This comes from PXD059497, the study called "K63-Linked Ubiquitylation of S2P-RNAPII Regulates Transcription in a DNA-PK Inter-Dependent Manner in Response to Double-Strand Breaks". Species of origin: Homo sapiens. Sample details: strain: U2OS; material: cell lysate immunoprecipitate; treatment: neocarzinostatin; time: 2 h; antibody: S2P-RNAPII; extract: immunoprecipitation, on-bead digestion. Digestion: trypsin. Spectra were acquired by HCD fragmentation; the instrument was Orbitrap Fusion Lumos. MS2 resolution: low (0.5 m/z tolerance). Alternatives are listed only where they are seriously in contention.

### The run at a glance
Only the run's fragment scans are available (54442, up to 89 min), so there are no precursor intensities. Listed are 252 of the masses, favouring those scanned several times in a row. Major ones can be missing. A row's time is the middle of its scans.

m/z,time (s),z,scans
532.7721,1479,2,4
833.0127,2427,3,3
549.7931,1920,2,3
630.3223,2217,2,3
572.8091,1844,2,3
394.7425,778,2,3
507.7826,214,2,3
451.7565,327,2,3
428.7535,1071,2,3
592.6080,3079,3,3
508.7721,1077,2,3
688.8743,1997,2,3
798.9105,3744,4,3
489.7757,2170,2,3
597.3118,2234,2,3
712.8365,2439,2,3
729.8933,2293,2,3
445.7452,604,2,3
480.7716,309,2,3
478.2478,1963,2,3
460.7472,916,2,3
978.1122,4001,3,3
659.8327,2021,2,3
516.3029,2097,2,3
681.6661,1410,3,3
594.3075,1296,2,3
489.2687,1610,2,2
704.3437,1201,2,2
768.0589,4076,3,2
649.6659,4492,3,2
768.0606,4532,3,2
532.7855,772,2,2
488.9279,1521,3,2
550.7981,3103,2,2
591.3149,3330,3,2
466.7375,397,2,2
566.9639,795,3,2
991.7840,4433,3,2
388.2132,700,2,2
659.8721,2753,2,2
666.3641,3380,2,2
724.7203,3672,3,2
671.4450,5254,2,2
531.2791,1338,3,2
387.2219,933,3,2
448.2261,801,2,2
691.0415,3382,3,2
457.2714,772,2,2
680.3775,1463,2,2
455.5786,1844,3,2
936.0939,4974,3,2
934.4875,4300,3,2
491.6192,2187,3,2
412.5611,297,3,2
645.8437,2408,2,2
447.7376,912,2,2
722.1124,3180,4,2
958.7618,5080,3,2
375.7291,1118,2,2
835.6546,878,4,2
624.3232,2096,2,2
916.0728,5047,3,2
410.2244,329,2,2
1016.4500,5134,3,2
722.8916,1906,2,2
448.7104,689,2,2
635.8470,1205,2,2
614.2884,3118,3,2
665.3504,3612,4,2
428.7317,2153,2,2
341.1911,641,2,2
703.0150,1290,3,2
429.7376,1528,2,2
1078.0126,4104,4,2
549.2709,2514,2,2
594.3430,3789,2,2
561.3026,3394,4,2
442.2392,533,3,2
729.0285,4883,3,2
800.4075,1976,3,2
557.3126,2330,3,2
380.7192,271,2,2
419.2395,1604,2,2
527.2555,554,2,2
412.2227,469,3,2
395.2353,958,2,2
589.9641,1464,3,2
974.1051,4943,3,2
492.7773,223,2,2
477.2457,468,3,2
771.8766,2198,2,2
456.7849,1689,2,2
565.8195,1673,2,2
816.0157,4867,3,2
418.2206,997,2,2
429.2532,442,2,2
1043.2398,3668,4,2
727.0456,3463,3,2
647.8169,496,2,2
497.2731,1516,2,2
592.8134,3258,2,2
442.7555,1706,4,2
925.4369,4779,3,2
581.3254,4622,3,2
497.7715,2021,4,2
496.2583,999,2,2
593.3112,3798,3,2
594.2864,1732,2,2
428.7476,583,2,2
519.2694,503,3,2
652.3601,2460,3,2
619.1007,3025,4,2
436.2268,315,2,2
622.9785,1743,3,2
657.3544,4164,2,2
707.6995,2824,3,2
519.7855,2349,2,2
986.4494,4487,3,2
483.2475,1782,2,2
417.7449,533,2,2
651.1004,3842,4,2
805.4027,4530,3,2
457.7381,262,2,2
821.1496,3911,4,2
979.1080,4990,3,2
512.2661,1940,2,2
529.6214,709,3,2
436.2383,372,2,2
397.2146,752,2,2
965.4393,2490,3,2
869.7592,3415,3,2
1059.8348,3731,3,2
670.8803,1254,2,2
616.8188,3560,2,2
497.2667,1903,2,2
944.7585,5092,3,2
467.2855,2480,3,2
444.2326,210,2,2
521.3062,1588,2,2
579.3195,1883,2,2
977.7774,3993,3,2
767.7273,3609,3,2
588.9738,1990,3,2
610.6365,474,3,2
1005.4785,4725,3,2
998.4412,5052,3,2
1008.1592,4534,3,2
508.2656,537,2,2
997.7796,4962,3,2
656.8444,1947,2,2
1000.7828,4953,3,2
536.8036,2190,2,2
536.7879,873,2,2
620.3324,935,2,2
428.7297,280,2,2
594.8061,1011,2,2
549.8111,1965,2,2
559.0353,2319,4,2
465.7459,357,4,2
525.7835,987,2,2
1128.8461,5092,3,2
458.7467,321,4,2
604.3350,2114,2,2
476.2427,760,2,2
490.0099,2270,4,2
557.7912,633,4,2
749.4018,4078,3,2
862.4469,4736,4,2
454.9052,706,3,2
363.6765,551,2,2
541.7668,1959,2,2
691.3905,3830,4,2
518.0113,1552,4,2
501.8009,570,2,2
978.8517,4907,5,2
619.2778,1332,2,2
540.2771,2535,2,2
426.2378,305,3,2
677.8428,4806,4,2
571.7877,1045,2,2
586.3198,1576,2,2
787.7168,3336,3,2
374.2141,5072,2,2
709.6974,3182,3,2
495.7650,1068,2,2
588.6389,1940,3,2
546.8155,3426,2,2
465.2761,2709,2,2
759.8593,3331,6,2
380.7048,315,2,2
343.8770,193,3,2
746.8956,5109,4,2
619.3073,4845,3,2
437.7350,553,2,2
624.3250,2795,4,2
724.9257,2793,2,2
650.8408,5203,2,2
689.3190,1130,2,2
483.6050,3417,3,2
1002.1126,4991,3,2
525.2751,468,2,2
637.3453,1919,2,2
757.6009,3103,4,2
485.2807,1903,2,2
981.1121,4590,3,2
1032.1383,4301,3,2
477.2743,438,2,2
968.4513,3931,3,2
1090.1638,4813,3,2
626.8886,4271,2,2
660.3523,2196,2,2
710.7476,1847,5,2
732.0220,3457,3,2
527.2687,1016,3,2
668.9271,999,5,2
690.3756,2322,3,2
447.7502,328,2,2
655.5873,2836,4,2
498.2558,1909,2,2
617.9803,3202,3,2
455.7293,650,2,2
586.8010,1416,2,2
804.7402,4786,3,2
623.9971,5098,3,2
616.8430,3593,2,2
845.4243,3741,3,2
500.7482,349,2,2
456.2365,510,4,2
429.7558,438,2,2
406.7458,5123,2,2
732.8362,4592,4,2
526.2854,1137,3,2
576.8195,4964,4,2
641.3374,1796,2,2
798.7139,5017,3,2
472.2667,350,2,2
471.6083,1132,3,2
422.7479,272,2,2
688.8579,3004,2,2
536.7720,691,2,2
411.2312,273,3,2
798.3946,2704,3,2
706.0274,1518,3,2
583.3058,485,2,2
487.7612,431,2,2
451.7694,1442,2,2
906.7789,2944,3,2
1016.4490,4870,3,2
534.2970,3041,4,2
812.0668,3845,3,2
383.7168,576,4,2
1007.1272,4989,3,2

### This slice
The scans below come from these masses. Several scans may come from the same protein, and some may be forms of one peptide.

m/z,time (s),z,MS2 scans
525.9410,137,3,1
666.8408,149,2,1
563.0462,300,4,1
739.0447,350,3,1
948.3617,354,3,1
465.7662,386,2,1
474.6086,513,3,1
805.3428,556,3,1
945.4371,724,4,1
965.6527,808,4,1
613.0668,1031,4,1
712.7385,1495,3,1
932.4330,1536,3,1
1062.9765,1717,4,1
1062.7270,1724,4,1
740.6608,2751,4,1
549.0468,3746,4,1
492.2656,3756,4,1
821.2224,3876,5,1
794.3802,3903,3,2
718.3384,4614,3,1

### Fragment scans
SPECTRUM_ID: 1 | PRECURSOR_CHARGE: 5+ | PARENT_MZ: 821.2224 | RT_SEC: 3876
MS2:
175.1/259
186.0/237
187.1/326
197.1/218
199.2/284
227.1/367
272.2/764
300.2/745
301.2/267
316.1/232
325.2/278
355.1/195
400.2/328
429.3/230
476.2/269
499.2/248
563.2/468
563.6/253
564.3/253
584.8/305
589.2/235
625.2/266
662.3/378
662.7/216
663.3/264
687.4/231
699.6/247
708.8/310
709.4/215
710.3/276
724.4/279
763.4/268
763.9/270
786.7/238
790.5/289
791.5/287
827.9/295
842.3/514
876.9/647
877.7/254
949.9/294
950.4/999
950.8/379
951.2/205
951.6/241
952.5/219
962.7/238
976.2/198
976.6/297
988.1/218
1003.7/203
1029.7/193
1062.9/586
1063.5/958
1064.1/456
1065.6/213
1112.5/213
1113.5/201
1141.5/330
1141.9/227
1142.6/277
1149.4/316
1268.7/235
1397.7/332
Best hit: LWEAGKLDLDIPVQHYVPEFPEKEYEGEKVSVTTR (99%)
Annotated peaks:
175.1 y1
272.2 a2
300.2 b2
400.2 b7^2
429.3 b3
476.2 y4
563.2 y5
662.3 y6
699.6 y12^2
709.4 y18^3
763.4 y13^2
790.5 y7
827.9 y14^2
842.3 y21^3
950.4 y24^3 or y16^2
976.6 y9
988.1 y25^3
1062.9 y18^2
1112.5 y19^2
1141.5 b10
1268.7 y11
1397.7 y12

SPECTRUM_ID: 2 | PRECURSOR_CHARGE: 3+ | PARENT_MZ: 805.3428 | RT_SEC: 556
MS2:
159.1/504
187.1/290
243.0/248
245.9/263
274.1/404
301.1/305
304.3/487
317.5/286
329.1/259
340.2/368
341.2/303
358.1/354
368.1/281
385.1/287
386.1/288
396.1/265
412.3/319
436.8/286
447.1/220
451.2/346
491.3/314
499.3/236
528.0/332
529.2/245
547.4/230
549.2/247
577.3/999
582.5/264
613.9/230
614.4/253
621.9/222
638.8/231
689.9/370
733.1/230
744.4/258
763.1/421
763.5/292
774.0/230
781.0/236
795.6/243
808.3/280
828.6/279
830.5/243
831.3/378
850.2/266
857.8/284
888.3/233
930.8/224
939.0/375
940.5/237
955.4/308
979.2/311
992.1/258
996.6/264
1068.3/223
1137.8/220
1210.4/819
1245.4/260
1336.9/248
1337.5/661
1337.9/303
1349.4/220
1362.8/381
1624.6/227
Best hit: ADSC(cam)SQAAGTKGAEETSWSGEER (90%)
Annotated peaks:
159.1 imm. W
187.1 b2
245.9 y4^2
274.1 b3
304.3 y2
577.3 y5
763.1 y6
774.0 b16-H2O^2
831.3 b9-NH3
850.2 y7
1337.5 y12

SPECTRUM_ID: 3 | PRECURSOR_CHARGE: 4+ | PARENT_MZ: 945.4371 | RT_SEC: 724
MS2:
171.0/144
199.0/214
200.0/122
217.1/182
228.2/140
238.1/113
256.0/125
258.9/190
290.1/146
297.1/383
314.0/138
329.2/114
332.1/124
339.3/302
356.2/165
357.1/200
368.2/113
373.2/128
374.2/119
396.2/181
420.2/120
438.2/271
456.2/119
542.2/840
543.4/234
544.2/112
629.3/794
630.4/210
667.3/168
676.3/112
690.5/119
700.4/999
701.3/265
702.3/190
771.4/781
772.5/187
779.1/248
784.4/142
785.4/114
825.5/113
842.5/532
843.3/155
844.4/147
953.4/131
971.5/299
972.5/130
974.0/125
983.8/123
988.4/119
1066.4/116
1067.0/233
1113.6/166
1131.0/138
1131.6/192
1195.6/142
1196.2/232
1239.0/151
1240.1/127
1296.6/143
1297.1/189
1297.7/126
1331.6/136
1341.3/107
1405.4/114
Best hit: TGPTVTQVKAEKQEDSESSEEESDSEEAAASPAQVK (90%)
Annotated peaks:
228.2 y2-H2O or a3
238.1 b3-H2O
256.0 b3
329.2 a4
356.2 y3-H2O
357.1 b4
374.2 y3
438.2 b5-H2O
456.2 b5
542.2 y5
543.4 y5 isotope
629.3 y6
630.4 y6 isotope
667.3 b7-H2O
700.4 y7
701.3 y7 isotope
771.4 y8
772.5 y8 isotope
784.4 b8
842.5 y9
971.5 y10
972.5 y10 isotope
1067.0 b20^2
1131.0 b21^2
1195.6 b22^2
1239.0 b23^2
1297.1 b24^2

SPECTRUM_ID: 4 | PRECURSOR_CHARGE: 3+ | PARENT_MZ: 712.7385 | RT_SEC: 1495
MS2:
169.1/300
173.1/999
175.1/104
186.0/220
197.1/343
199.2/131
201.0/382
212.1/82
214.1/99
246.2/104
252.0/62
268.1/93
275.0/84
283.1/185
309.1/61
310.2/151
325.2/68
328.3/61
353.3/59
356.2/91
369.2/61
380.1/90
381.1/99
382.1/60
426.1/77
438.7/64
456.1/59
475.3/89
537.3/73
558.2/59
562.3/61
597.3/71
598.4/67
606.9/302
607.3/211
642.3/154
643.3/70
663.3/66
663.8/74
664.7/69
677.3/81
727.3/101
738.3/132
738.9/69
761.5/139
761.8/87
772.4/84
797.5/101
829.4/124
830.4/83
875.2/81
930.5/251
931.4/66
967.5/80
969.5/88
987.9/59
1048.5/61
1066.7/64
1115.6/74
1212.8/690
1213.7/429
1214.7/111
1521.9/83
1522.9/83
Best hit: SLGQGTAPVLPGKTGPTVTQVK (99%)
Annotated peaks:
173.1 a2
201.0 b2
246.2 y2
356.2 y3-H2O
369.2 b4-NH3
426.1 b5-NH3
475.3 y4
558.2 y11^2
597.3 b7-H2O
606.9 y12^2
663.8 y13^2
761.5 y15^2
772.4 y7
797.5 y16^2
829.4 y8
830.4 y8 isotope
930.5 y9
931.4 y9 isotope
1115.6 y11
1212.8 y12
1213.7 y12 isotope
1521.9 y15
1522.9 y15 isotope

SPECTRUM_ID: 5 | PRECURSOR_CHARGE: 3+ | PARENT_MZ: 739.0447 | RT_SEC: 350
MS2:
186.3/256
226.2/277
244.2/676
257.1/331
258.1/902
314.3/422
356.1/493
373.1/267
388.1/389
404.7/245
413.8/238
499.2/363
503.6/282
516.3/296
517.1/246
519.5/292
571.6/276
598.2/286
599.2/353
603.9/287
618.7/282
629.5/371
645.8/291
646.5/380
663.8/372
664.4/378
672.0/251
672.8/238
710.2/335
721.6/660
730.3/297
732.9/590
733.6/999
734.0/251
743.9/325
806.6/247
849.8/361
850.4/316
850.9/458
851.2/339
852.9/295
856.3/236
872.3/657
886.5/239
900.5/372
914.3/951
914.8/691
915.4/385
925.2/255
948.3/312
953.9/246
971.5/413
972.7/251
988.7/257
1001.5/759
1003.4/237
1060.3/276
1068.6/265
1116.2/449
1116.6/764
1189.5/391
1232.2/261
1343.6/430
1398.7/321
Best hit: KGKGSLGSQGAKDEPEEELQK (99%)
Annotated peaks:
186.3 b4^2 or b2
257.1 y2-H2O
314.3 b3
388.1 y3
571.6 b6
646.5 y5
849.8 b17^2
872.3 y7
900.5 b10
914.3 b18^2
1001.5 y8
1116.6 y9
1343.6 b14

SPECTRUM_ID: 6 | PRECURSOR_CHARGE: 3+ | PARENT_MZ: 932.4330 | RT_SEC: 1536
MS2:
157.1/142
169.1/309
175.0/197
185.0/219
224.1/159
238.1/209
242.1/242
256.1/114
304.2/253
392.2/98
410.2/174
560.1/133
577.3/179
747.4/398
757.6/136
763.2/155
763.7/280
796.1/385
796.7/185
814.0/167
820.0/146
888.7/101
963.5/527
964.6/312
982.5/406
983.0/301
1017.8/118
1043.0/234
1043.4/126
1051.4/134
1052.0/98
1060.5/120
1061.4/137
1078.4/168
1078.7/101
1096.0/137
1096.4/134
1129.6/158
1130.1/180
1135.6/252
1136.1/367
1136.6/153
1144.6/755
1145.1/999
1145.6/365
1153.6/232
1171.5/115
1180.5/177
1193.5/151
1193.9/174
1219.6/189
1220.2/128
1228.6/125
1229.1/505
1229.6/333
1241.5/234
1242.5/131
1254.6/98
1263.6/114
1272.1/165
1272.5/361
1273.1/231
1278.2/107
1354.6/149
Best hit: GPSPAPASS(ph)PKREVLYDSEGLSGEER (90%) / GPSPAPAS(ph)SPKREVLYDSEGLSGEER (5%)
These differ only in where the modification sits.
Annotated peaks (best match):
157.1 y1-H2O
175.0 y1
224.1 b3-H2O
242.1 b3
304.2 y2
392.2 b5-H2O
410.2 b5
577.3 y5
747.4 y7
796.1 y21^3
820.0 y22^3
963.5 y9
964.6 y9 isotope
982.5 y17^2
1060.5 y19-H3PO4^2 or y10-H2O
1061.4 y10-NH3 or b21-H3PO4^2
1078.4 y10
1136.1 y20-H2O^2
1144.6 y21-H3PO4^2 or b22-H2O^2
1145.1 y20^2
1153.6 b22^2
1193.9 y21^2
1220.2 y22-H2O^2
1228.6 y23-H3PO4^2
1229.1 y22^2
1241.5 y11
1242.5 y11 isotope
1272.1 y24-H3PO4^2
1354.6 y12

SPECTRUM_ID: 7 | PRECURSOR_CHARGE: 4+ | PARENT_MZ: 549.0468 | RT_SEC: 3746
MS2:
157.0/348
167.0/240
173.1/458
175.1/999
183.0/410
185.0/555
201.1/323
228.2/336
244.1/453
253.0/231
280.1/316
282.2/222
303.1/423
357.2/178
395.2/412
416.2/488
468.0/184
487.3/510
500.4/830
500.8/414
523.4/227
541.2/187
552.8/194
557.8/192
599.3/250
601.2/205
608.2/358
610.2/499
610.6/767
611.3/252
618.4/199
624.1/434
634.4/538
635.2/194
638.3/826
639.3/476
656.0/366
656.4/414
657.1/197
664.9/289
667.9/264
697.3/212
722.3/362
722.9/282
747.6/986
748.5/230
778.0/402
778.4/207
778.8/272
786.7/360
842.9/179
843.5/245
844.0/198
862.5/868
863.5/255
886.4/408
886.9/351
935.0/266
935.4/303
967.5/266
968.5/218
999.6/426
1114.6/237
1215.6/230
Best hit: GAVPPSIQDLTDHDLFAIKR (99%)
Annotated peaks:
175.1 y1
228.2 b3
244.1 y4^2
303.1 y2
416.2 y3
487.3 y4
500.4 y8^2
557.8 y9^2
599.3 y10-H2O^2
608.2 y10^2
634.4 y5
635.2 y5 isotope
656.0 y17^3 or y11-H2O^2
664.9 y11^2
722.3 y12^2
747.6 y6
748.5 y6 isotope
786.7 y13^2
842.9 y14^2
862.5 y7
863.5 y7 isotope
886.4 y15^2
935.4 y16^2
999.6 y8
1114.6 y9
1215.6 y10

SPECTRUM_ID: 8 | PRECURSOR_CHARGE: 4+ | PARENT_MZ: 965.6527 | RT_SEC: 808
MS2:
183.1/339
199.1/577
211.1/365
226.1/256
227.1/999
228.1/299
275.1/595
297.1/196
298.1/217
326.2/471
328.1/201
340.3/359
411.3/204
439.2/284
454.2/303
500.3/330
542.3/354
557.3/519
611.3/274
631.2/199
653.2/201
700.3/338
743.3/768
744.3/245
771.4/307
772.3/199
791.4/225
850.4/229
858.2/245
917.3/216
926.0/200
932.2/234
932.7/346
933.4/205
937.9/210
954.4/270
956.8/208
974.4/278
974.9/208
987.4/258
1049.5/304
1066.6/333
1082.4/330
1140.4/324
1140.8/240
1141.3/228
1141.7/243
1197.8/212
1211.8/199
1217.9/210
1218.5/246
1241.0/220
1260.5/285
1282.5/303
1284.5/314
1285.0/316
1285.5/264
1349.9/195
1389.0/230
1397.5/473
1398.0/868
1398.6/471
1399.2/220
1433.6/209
Best hit: LPEVQQATKAPESSDDSEDSSDSSSGSEEDGEGPQGAK plus a sodium ion in place of a proton (+21.982 Da), site not determined (40%)
Annotated peaks:
183.1 a2
211.1 b2
275.1 y3
340.3 b3
411.3 a4
439.2 b4
500.3 y5
557.3 y6
743.3 y8
744.3 y8 isotope
791.4 b15^2
850.4 b8-NH3
858.2 y9
917.3 y19^2
974.4 y20^2
987.4 y10
1066.6 b10
1082.4 y22^2
1140.4 y23^2
1197.8 y24^2
1241.0 y25^2
1260.5 y13
1285.0 y26^2
1389.0 y28-NH3^2 or y28-H2O^2
1397.5 y28^2

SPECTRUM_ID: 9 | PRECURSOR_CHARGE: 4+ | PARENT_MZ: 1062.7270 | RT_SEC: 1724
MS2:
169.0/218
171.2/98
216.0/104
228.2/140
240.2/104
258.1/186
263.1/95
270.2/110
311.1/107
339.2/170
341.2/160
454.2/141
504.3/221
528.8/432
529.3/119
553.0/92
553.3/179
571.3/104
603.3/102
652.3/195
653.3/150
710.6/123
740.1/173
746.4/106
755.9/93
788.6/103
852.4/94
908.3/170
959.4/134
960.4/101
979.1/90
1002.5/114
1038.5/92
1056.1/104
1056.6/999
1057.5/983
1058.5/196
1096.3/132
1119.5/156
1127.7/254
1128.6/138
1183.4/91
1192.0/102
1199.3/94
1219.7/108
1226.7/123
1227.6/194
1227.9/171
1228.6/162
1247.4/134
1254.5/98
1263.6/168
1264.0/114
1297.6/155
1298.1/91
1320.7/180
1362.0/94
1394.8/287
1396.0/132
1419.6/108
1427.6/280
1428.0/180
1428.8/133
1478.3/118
Best hit: VKLDDDSDDDEESKEGQESSSSAANTNPAVAPPC(cam)VVVEEK (90%)
Annotated peaks:
171.2 b3^2
228.2 b2
341.2 b3
504.3 y4
528.8 y9^2
553.3 b5-H2O
571.3 b5
603.3 y5
959.4 y8
960.4 y8 isotope
1056.6 y9
1127.7 y10
1128.6 y10 isotope
1192.0 b22^2
1226.7 y11
1297.6 y12
1394.8 y13
1396.0 y13 isotope
1427.6 b27^2

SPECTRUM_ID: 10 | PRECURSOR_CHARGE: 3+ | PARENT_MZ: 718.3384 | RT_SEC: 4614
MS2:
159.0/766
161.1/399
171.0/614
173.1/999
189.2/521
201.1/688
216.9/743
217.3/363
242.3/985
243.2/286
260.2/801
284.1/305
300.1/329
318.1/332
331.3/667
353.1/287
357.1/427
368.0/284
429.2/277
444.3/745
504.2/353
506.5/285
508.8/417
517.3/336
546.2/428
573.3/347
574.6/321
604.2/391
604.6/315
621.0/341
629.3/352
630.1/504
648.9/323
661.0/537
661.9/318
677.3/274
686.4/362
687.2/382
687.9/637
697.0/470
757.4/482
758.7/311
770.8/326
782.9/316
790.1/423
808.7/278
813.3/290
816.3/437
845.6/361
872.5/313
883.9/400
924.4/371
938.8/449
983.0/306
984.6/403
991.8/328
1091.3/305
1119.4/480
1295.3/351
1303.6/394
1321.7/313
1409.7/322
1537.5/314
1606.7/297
Best hit: ATSESDGRC(cam)WMDALELALK (90%)
Annotated peaks:
159.0 imm. W
173.1 b2
260.2 y2 or b3
331.3 y3
444.3 y4
573.3 y5
661.0 y17^3
686.4 y6
757.4 y7
872.5 y8

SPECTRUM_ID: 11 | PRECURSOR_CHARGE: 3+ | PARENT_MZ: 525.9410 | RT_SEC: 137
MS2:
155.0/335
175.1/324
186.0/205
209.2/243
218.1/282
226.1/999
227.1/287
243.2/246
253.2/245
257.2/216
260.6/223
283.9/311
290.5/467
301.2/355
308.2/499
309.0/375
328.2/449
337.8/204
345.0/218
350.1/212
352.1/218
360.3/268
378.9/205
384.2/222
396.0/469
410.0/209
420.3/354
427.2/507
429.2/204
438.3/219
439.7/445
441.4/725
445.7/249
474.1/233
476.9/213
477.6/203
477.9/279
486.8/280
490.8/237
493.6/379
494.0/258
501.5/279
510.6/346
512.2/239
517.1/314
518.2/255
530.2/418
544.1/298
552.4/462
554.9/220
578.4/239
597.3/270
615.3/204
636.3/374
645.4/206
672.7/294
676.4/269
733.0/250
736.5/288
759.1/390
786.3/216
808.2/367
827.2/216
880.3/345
Best hit: TGGKEAASGTTPQKSR (90%)
Annotated peaks:
175.1 y1
308.2 b7^2 or y5^2
345.0 y10^3
517.1 y10^2
530.2 b12^2
544.1 b6
552.4 y11^2
615.3 y5 or b7
759.1 b9

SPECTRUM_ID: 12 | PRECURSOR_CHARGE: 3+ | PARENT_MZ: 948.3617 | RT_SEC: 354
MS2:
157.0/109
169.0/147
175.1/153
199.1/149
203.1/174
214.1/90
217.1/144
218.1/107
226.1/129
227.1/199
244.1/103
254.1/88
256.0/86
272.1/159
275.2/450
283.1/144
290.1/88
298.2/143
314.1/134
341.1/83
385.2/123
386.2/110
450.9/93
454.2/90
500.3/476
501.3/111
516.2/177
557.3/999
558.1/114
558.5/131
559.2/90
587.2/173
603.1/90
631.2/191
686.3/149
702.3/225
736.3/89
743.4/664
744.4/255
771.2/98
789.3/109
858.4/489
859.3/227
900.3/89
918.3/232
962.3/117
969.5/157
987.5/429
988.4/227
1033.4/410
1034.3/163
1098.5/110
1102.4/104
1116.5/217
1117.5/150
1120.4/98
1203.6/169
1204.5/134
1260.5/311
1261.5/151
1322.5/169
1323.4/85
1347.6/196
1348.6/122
Best hit: APESSDDSEDSSDSSSGSEEDGEGPQGAK (99%)
Annotated peaks:
169.0 b2
275.2 y3
298.2 b3
385.2 b4
454.2 b5-H2O
500.3 y5
501.3 y5 isotope
557.3 y6
558.1 y6 isotope
587.2 b6
686.3 y7
702.3 b7
743.4 y8
744.4 y8 isotope
771.2 b8-H2O
789.3 b8
858.4 y9
859.3 y9 isotope
900.3 b9-H2O
918.3 b9
969.5 y10-H2O
987.5 y10
988.4 y10 isotope
1033.4 b10
1034.3 b10 isotope
1098.5 y11-H2O
1102.4 b11-H2O
1116.5 y11
1117.5 y11 isotope
1120.4 b11
1203.6 y12
1204.5 y12 isotope
1260.5 y13
1261.5 y13 isotope
1322.5 b13
1323.4 b13 isotope
1347.6 y14
1348.6 y14 isotope

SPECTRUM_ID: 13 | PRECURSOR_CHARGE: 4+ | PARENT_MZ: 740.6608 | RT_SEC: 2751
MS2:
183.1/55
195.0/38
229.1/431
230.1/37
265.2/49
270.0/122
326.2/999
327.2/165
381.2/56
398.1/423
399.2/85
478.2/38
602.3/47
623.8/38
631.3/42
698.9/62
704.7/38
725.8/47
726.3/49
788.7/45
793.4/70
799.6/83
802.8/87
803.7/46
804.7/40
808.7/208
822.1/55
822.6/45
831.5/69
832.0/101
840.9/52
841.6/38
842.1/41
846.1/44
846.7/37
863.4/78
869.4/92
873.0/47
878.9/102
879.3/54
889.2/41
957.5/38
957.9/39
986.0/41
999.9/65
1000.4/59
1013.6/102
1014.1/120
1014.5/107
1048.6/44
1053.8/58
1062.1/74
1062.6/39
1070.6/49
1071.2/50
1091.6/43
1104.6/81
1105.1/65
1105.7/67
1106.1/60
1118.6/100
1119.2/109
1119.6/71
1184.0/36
Best hit: KPGDPPGPPRPPKEPGPPDKGGPGLPLPPL with an M+1 precursor (90%)
Annotated peaks:
229.1 y2
265.2 b3-H2O
326.2 y3
381.2 b4-NH3
398.1 b4
399.2 b4 isotope
478.2 b5-NH3
802.8 b16^2
808.7 b25^3
878.9 b27^3
957.5 b19^2
1118.6 b23-NH3^2 or b23-H2O^2

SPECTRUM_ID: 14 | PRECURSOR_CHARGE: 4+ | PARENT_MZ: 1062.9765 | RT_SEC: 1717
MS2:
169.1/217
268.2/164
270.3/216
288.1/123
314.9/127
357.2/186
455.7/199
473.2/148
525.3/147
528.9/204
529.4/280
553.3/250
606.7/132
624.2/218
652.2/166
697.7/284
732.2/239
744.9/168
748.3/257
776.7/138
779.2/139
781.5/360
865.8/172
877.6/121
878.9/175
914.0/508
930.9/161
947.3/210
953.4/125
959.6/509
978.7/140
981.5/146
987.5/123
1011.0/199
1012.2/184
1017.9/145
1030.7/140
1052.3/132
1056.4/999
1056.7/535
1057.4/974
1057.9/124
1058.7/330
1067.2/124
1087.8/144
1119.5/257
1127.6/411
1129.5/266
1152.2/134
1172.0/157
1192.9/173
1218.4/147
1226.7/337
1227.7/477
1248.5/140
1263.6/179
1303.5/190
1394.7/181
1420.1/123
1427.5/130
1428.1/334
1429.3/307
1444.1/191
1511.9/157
Best hit: VKLDDDSDDDEESKEGQESSSSAANTNPAVAPPC(cam)VVVEEK with an M+1 precursor (80%)
Annotated peaks:
528.9 y9^2
553.3 b5-H2O
624.2 b11^2
953.4 b17^2
959.6 y8
1017.9 b18^2
1056.4 y9
1127.6 y10
1172.0 y23^2
1226.7 y11
1227.7 b23^2
1303.5 y37^3
1394.7 y13
1511.9 b29^2

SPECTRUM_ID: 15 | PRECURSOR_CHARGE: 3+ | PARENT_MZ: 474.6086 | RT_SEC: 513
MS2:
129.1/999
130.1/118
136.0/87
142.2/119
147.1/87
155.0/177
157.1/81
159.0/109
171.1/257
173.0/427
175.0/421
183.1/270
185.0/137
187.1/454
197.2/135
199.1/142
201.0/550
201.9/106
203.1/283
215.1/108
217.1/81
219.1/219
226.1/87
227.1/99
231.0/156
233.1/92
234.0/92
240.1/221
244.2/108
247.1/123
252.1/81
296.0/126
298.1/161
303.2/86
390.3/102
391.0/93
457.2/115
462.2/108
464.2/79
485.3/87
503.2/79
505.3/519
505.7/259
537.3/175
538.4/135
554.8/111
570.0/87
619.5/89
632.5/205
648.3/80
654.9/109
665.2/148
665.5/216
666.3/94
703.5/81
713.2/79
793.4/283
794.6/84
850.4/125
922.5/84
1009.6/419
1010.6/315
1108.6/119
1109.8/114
Best hit: ITVVSEKQFSKR (99%)
Annotated peaks:
157.1 y1-H2O
175.0 y1
187.1 a2
197.2 b2-H2O
215.1 b2
303.2 y2
390.3 y3
462.2 y7^2
505.3 y8^2
537.3 y4
554.8 y9^2
648.3 y5-NH3
654.9 y11^2
665.5 y5
666.3 y5 isotope
793.4 y6
922.5 y7
1009.6 y8
1010.6 y8 isotope
1108.6 y9

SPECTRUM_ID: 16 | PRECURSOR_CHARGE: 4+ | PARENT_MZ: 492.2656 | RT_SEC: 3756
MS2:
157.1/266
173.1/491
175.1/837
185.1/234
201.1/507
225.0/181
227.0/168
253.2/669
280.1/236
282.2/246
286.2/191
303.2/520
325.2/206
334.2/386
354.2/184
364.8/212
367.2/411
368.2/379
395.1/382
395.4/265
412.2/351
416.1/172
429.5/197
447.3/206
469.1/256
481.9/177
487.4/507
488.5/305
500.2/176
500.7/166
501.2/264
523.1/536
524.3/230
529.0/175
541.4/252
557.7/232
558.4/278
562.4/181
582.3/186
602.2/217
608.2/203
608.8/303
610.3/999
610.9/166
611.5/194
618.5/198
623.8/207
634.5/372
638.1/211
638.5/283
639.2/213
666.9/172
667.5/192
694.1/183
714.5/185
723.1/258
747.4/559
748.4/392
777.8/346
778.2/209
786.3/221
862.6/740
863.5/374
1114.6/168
Compared with scan 7, this peptide measures about 227.12 Da lighter. The peaks in common include scan 7's y4, y5, y6, y7, y8^2, y9, y9^2 and y13^2. Moved by the same mass, divided by the ion's charge: that scan's y12^2 to 608.8 (y10^2 here).
Best hit: PPSIQDLTDHDLFAIKR (99%)
Annotated peaks:
157.1 y1-H2O
175.1 y1
282.2 b3
286.2 y2-NH3
303.2 y2
334.2 y8^3
395.1 b4
416.1 y3
487.4 y4
500.2 y8^2
523.1 b5
524.3 b5 isotope
557.7 y9^2
608.8 y10^2
610.3 b11^2
623.8 y16^3
634.5 y5
638.5 b6
666.9 b12^2
747.4 y6
786.3 y13^2
862.6 y7
863.5 y7 isotope
1114.6 y9

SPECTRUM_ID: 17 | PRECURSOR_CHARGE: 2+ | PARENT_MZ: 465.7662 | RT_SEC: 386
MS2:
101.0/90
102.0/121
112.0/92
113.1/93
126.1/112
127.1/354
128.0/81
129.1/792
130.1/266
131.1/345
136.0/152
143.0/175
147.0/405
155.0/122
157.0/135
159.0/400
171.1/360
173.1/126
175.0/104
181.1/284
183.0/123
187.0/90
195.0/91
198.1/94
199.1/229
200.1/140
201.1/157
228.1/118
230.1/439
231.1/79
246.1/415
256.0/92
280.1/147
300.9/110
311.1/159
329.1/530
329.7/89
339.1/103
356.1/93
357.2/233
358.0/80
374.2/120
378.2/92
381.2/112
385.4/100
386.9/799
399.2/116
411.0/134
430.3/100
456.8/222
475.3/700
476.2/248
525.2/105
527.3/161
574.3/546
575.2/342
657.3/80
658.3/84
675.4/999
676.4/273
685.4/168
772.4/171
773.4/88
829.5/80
Compared with scan 4, the neutral mass is about 1205.68 Da lighter. Shared peaks include that scan's y2, y4, y7 and y8.
Best hit: TGPTVTQVK (99%)
Annotated peaks:
129.1 y1-H2O
131.1 a2
147.0 y1
159.0 b2
228.1 a3 or y2-H2O
246.1 y2
256.0 b3
339.1 b4-H2O
357.2 b4
358.0 b4 isotope
374.2 y3
386.9 y7^2
456.8 parent-H2O^2
475.3 y4
476.2 y4 isotope
574.3 y5
675.4 y6
676.4 y6 isotope
685.4 b7
772.4 y7
773.4 y7 isotope
829.5 y8

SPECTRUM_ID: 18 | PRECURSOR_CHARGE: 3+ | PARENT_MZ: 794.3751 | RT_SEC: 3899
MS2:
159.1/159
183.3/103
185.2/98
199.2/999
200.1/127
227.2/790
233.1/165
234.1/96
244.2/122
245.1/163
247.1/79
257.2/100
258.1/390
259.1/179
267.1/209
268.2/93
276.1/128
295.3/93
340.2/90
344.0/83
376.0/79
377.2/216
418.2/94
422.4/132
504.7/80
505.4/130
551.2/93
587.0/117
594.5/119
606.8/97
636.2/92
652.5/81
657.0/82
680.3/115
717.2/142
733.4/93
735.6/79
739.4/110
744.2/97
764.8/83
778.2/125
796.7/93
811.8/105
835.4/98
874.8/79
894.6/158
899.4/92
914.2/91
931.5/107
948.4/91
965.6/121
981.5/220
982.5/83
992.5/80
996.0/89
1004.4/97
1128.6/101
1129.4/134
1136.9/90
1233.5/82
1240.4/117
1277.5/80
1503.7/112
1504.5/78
Best hit: ILFFNDKSC(cam)QFSVDEEFQK (99%)
Annotated peaks:
199.2 a2
227.2 b2
257.2 y2-H2O
258.1 y2-NH3
276.1 y4^2
376.0 b6^2
422.4 y3
551.2 y4
680.3 y5
733.4 b6-NH3
735.6 b12-H2O^2
894.6 y7
948.4 b8-NH3
965.6 b8
981.5 y8
982.5 y8 isotope
1004.4 y16^2
1128.6 y9
1503.7 y12
1504.5 y12 isotope

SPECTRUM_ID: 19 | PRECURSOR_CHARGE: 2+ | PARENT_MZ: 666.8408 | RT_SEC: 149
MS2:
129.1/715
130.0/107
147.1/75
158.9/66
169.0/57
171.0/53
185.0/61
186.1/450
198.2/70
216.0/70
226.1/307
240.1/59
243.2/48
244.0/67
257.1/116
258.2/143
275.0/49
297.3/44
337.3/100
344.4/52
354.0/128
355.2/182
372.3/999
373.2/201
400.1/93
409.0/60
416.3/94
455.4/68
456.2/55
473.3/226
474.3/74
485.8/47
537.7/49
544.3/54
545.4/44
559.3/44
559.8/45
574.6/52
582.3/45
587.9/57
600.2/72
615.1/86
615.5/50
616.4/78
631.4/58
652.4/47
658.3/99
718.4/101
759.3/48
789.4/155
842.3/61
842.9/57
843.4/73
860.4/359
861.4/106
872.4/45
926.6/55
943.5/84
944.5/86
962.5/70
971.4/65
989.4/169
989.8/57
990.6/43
Best hit: TGGKEAASGTTPQK (99%)
Annotated peaks:
129.1 y1-H2O
147.1 y1
198.2 b3-H2O
216.0 b3
257.1 y2-H2O
258.2 y2-NH3
275.0 y2
355.2 y3-NH3
372.3 y3
373.2 y3 isotope
473.3 b5 or y4
544.3 b6
559.3 y11^2
587.9 y12^2
616.4 y13^2
631.4 y6
718.4 y7
759.3 b9
789.4 y8
860.4 y9
861.4 y9 isotope
943.5 b11-H2O
944.5 b11-NH3
989.4 y10

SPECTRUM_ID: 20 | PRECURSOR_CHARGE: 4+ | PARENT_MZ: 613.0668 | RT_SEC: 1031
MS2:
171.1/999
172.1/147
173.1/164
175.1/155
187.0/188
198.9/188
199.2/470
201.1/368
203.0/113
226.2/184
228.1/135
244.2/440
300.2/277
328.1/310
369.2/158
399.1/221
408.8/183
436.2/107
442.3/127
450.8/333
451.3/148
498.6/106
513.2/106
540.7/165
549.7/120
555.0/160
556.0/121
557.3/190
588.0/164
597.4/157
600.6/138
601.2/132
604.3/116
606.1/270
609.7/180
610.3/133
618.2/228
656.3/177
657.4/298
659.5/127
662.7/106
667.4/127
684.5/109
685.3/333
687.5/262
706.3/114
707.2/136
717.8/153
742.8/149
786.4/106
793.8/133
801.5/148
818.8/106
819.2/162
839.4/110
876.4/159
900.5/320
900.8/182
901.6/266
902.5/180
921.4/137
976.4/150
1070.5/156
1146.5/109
Best hit: VVEAVNSDSDSEFGIPKKTTTPK (99%)
Annotated peaks:
171.1 a2
173.1 y3^2
199.2 b2
244.2 y2
300.2 a3
328.1 b3
399.1 b4
450.8 y8^2
609.7 y11^2
657.4 y6-H2O
717.8 y13^2
786.4 y7-NH3 or a8
818.8 y15^2
876.4 y16^2
900.5 y8
976.4 y18^2
1070.5 y10

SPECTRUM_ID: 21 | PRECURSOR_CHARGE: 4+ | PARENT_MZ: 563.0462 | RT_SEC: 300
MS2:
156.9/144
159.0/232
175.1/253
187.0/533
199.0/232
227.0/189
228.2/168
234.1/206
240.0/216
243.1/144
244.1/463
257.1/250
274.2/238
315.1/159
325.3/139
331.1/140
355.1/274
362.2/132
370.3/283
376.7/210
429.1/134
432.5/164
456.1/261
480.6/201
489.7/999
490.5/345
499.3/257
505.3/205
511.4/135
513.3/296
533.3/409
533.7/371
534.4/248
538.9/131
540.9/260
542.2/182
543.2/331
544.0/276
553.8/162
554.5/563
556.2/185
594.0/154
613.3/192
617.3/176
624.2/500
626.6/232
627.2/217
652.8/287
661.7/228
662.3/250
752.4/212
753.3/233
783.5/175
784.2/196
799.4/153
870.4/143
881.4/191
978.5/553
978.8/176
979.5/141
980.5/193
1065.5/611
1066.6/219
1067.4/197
Best hit: KKLGAGEGGEASVSPEKTSTTSK (99%)
Annotated peaks:
234.1 y2
257.1 b2
370.3 b3
376.7 y7^2
489.7 y9^2
505.3 y5-H2O
533.3 y10^2
543.2 b12^2
624.2 y6
626.6 y12^2
662.3 y13^2
752.4 y7
783.5 y16^2
881.4 y8
978.5 y9
1065.5 y10
1066.6 y10 isotope

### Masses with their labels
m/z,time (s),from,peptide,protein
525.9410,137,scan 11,TGGKEAASGTTPQKSR,TCOF1
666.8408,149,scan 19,TGGKEAASGTTPQK,TCOF1
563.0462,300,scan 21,KKLGAGEGGEASVSPEKTSTTSK,TCOF1
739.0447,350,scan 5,KGKGSLGSQGAKDEPEEELQK,TCOF1
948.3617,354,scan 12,APESSDDSEDSSDSSSGSEEDGEGPQGAK,TCOF1
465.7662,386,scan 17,TGPTVTQVK,TCOF1
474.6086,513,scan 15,ITVVSEKQFSKR,RPL22L1
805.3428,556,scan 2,ADSC(cam)SQAAGTKGAEETSWSGEER,SCAF1
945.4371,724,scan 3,TGPTVTQVKAEKQEDSESSEEESDSEEAAASPAQVK,TCOF1
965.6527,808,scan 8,"LPEVQQATKAPESSDDSEDSSDSSSGSEEDGEGPQGAK plus a sodium ion in place of a proton (+21.982 Da), site not determined (only a guess)","TCOF1, if the peptide is right"
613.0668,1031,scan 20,VVEAVNSDSDSEFGIPKKTTTPK,TOP2B
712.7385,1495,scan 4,SLGQGTAPVLPGKTGPTVTQVK,TCOF1
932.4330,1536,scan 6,GPSPAPASS(ph)PKREVLYDSEGLSGEER (site uncertain),SCAF1
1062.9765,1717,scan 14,VKLDDDSDDDEESKEGQESSSSAANTNPAVAPPC(cam)VVVEEK with an M+1 precursor (uncertain),"SFSWAP, if the peptide is right"
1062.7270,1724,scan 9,VKLDDDSDDDEESKEGQESSSSAANTNPAVAPPC(cam)VVVEEK,SFSWAP
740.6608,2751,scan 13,KPGDPPGPPRPPKEPGPPDKGGPGLPLPPL with an M+1 precursor,SCAF1
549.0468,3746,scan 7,GAVPPSIQDLTDHDLFAIKR,SCAF1
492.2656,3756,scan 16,PPSIQDLTDHDLFAIKR,SCAF1
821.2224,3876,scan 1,LWEAGKLDLDIPVQHYVPEFPEKEYEGEKVSVTTR,LACTB
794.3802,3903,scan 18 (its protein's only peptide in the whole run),ILFFNDKSC(cam)QFSVDEEFQK,GTF2E2 (rests on one peptide)
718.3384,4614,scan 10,ATSESDGRC(cam)WMDALELALK,OSBPL8

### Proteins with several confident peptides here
- Scans 2, 6, 7, 13 and 16: 5 peptides of Splicing factor, arginine/serine-rich 19 (SCAF1, Q9H7N4). These scans cover residues 684-703, 717-742, 947-969 and 1283-1312 of its 1312 residues.
- Scans 3, 4, 5, 11, 12, 17, 19 and 21: 8 peptides of Treacle protein (TCOF1, Q13428). These scans cover residues 734-782, 1139-1167, 1260-1275, 1365-1387 and 1403-1423 of its 1488 residues. Scan 8 may belong here too.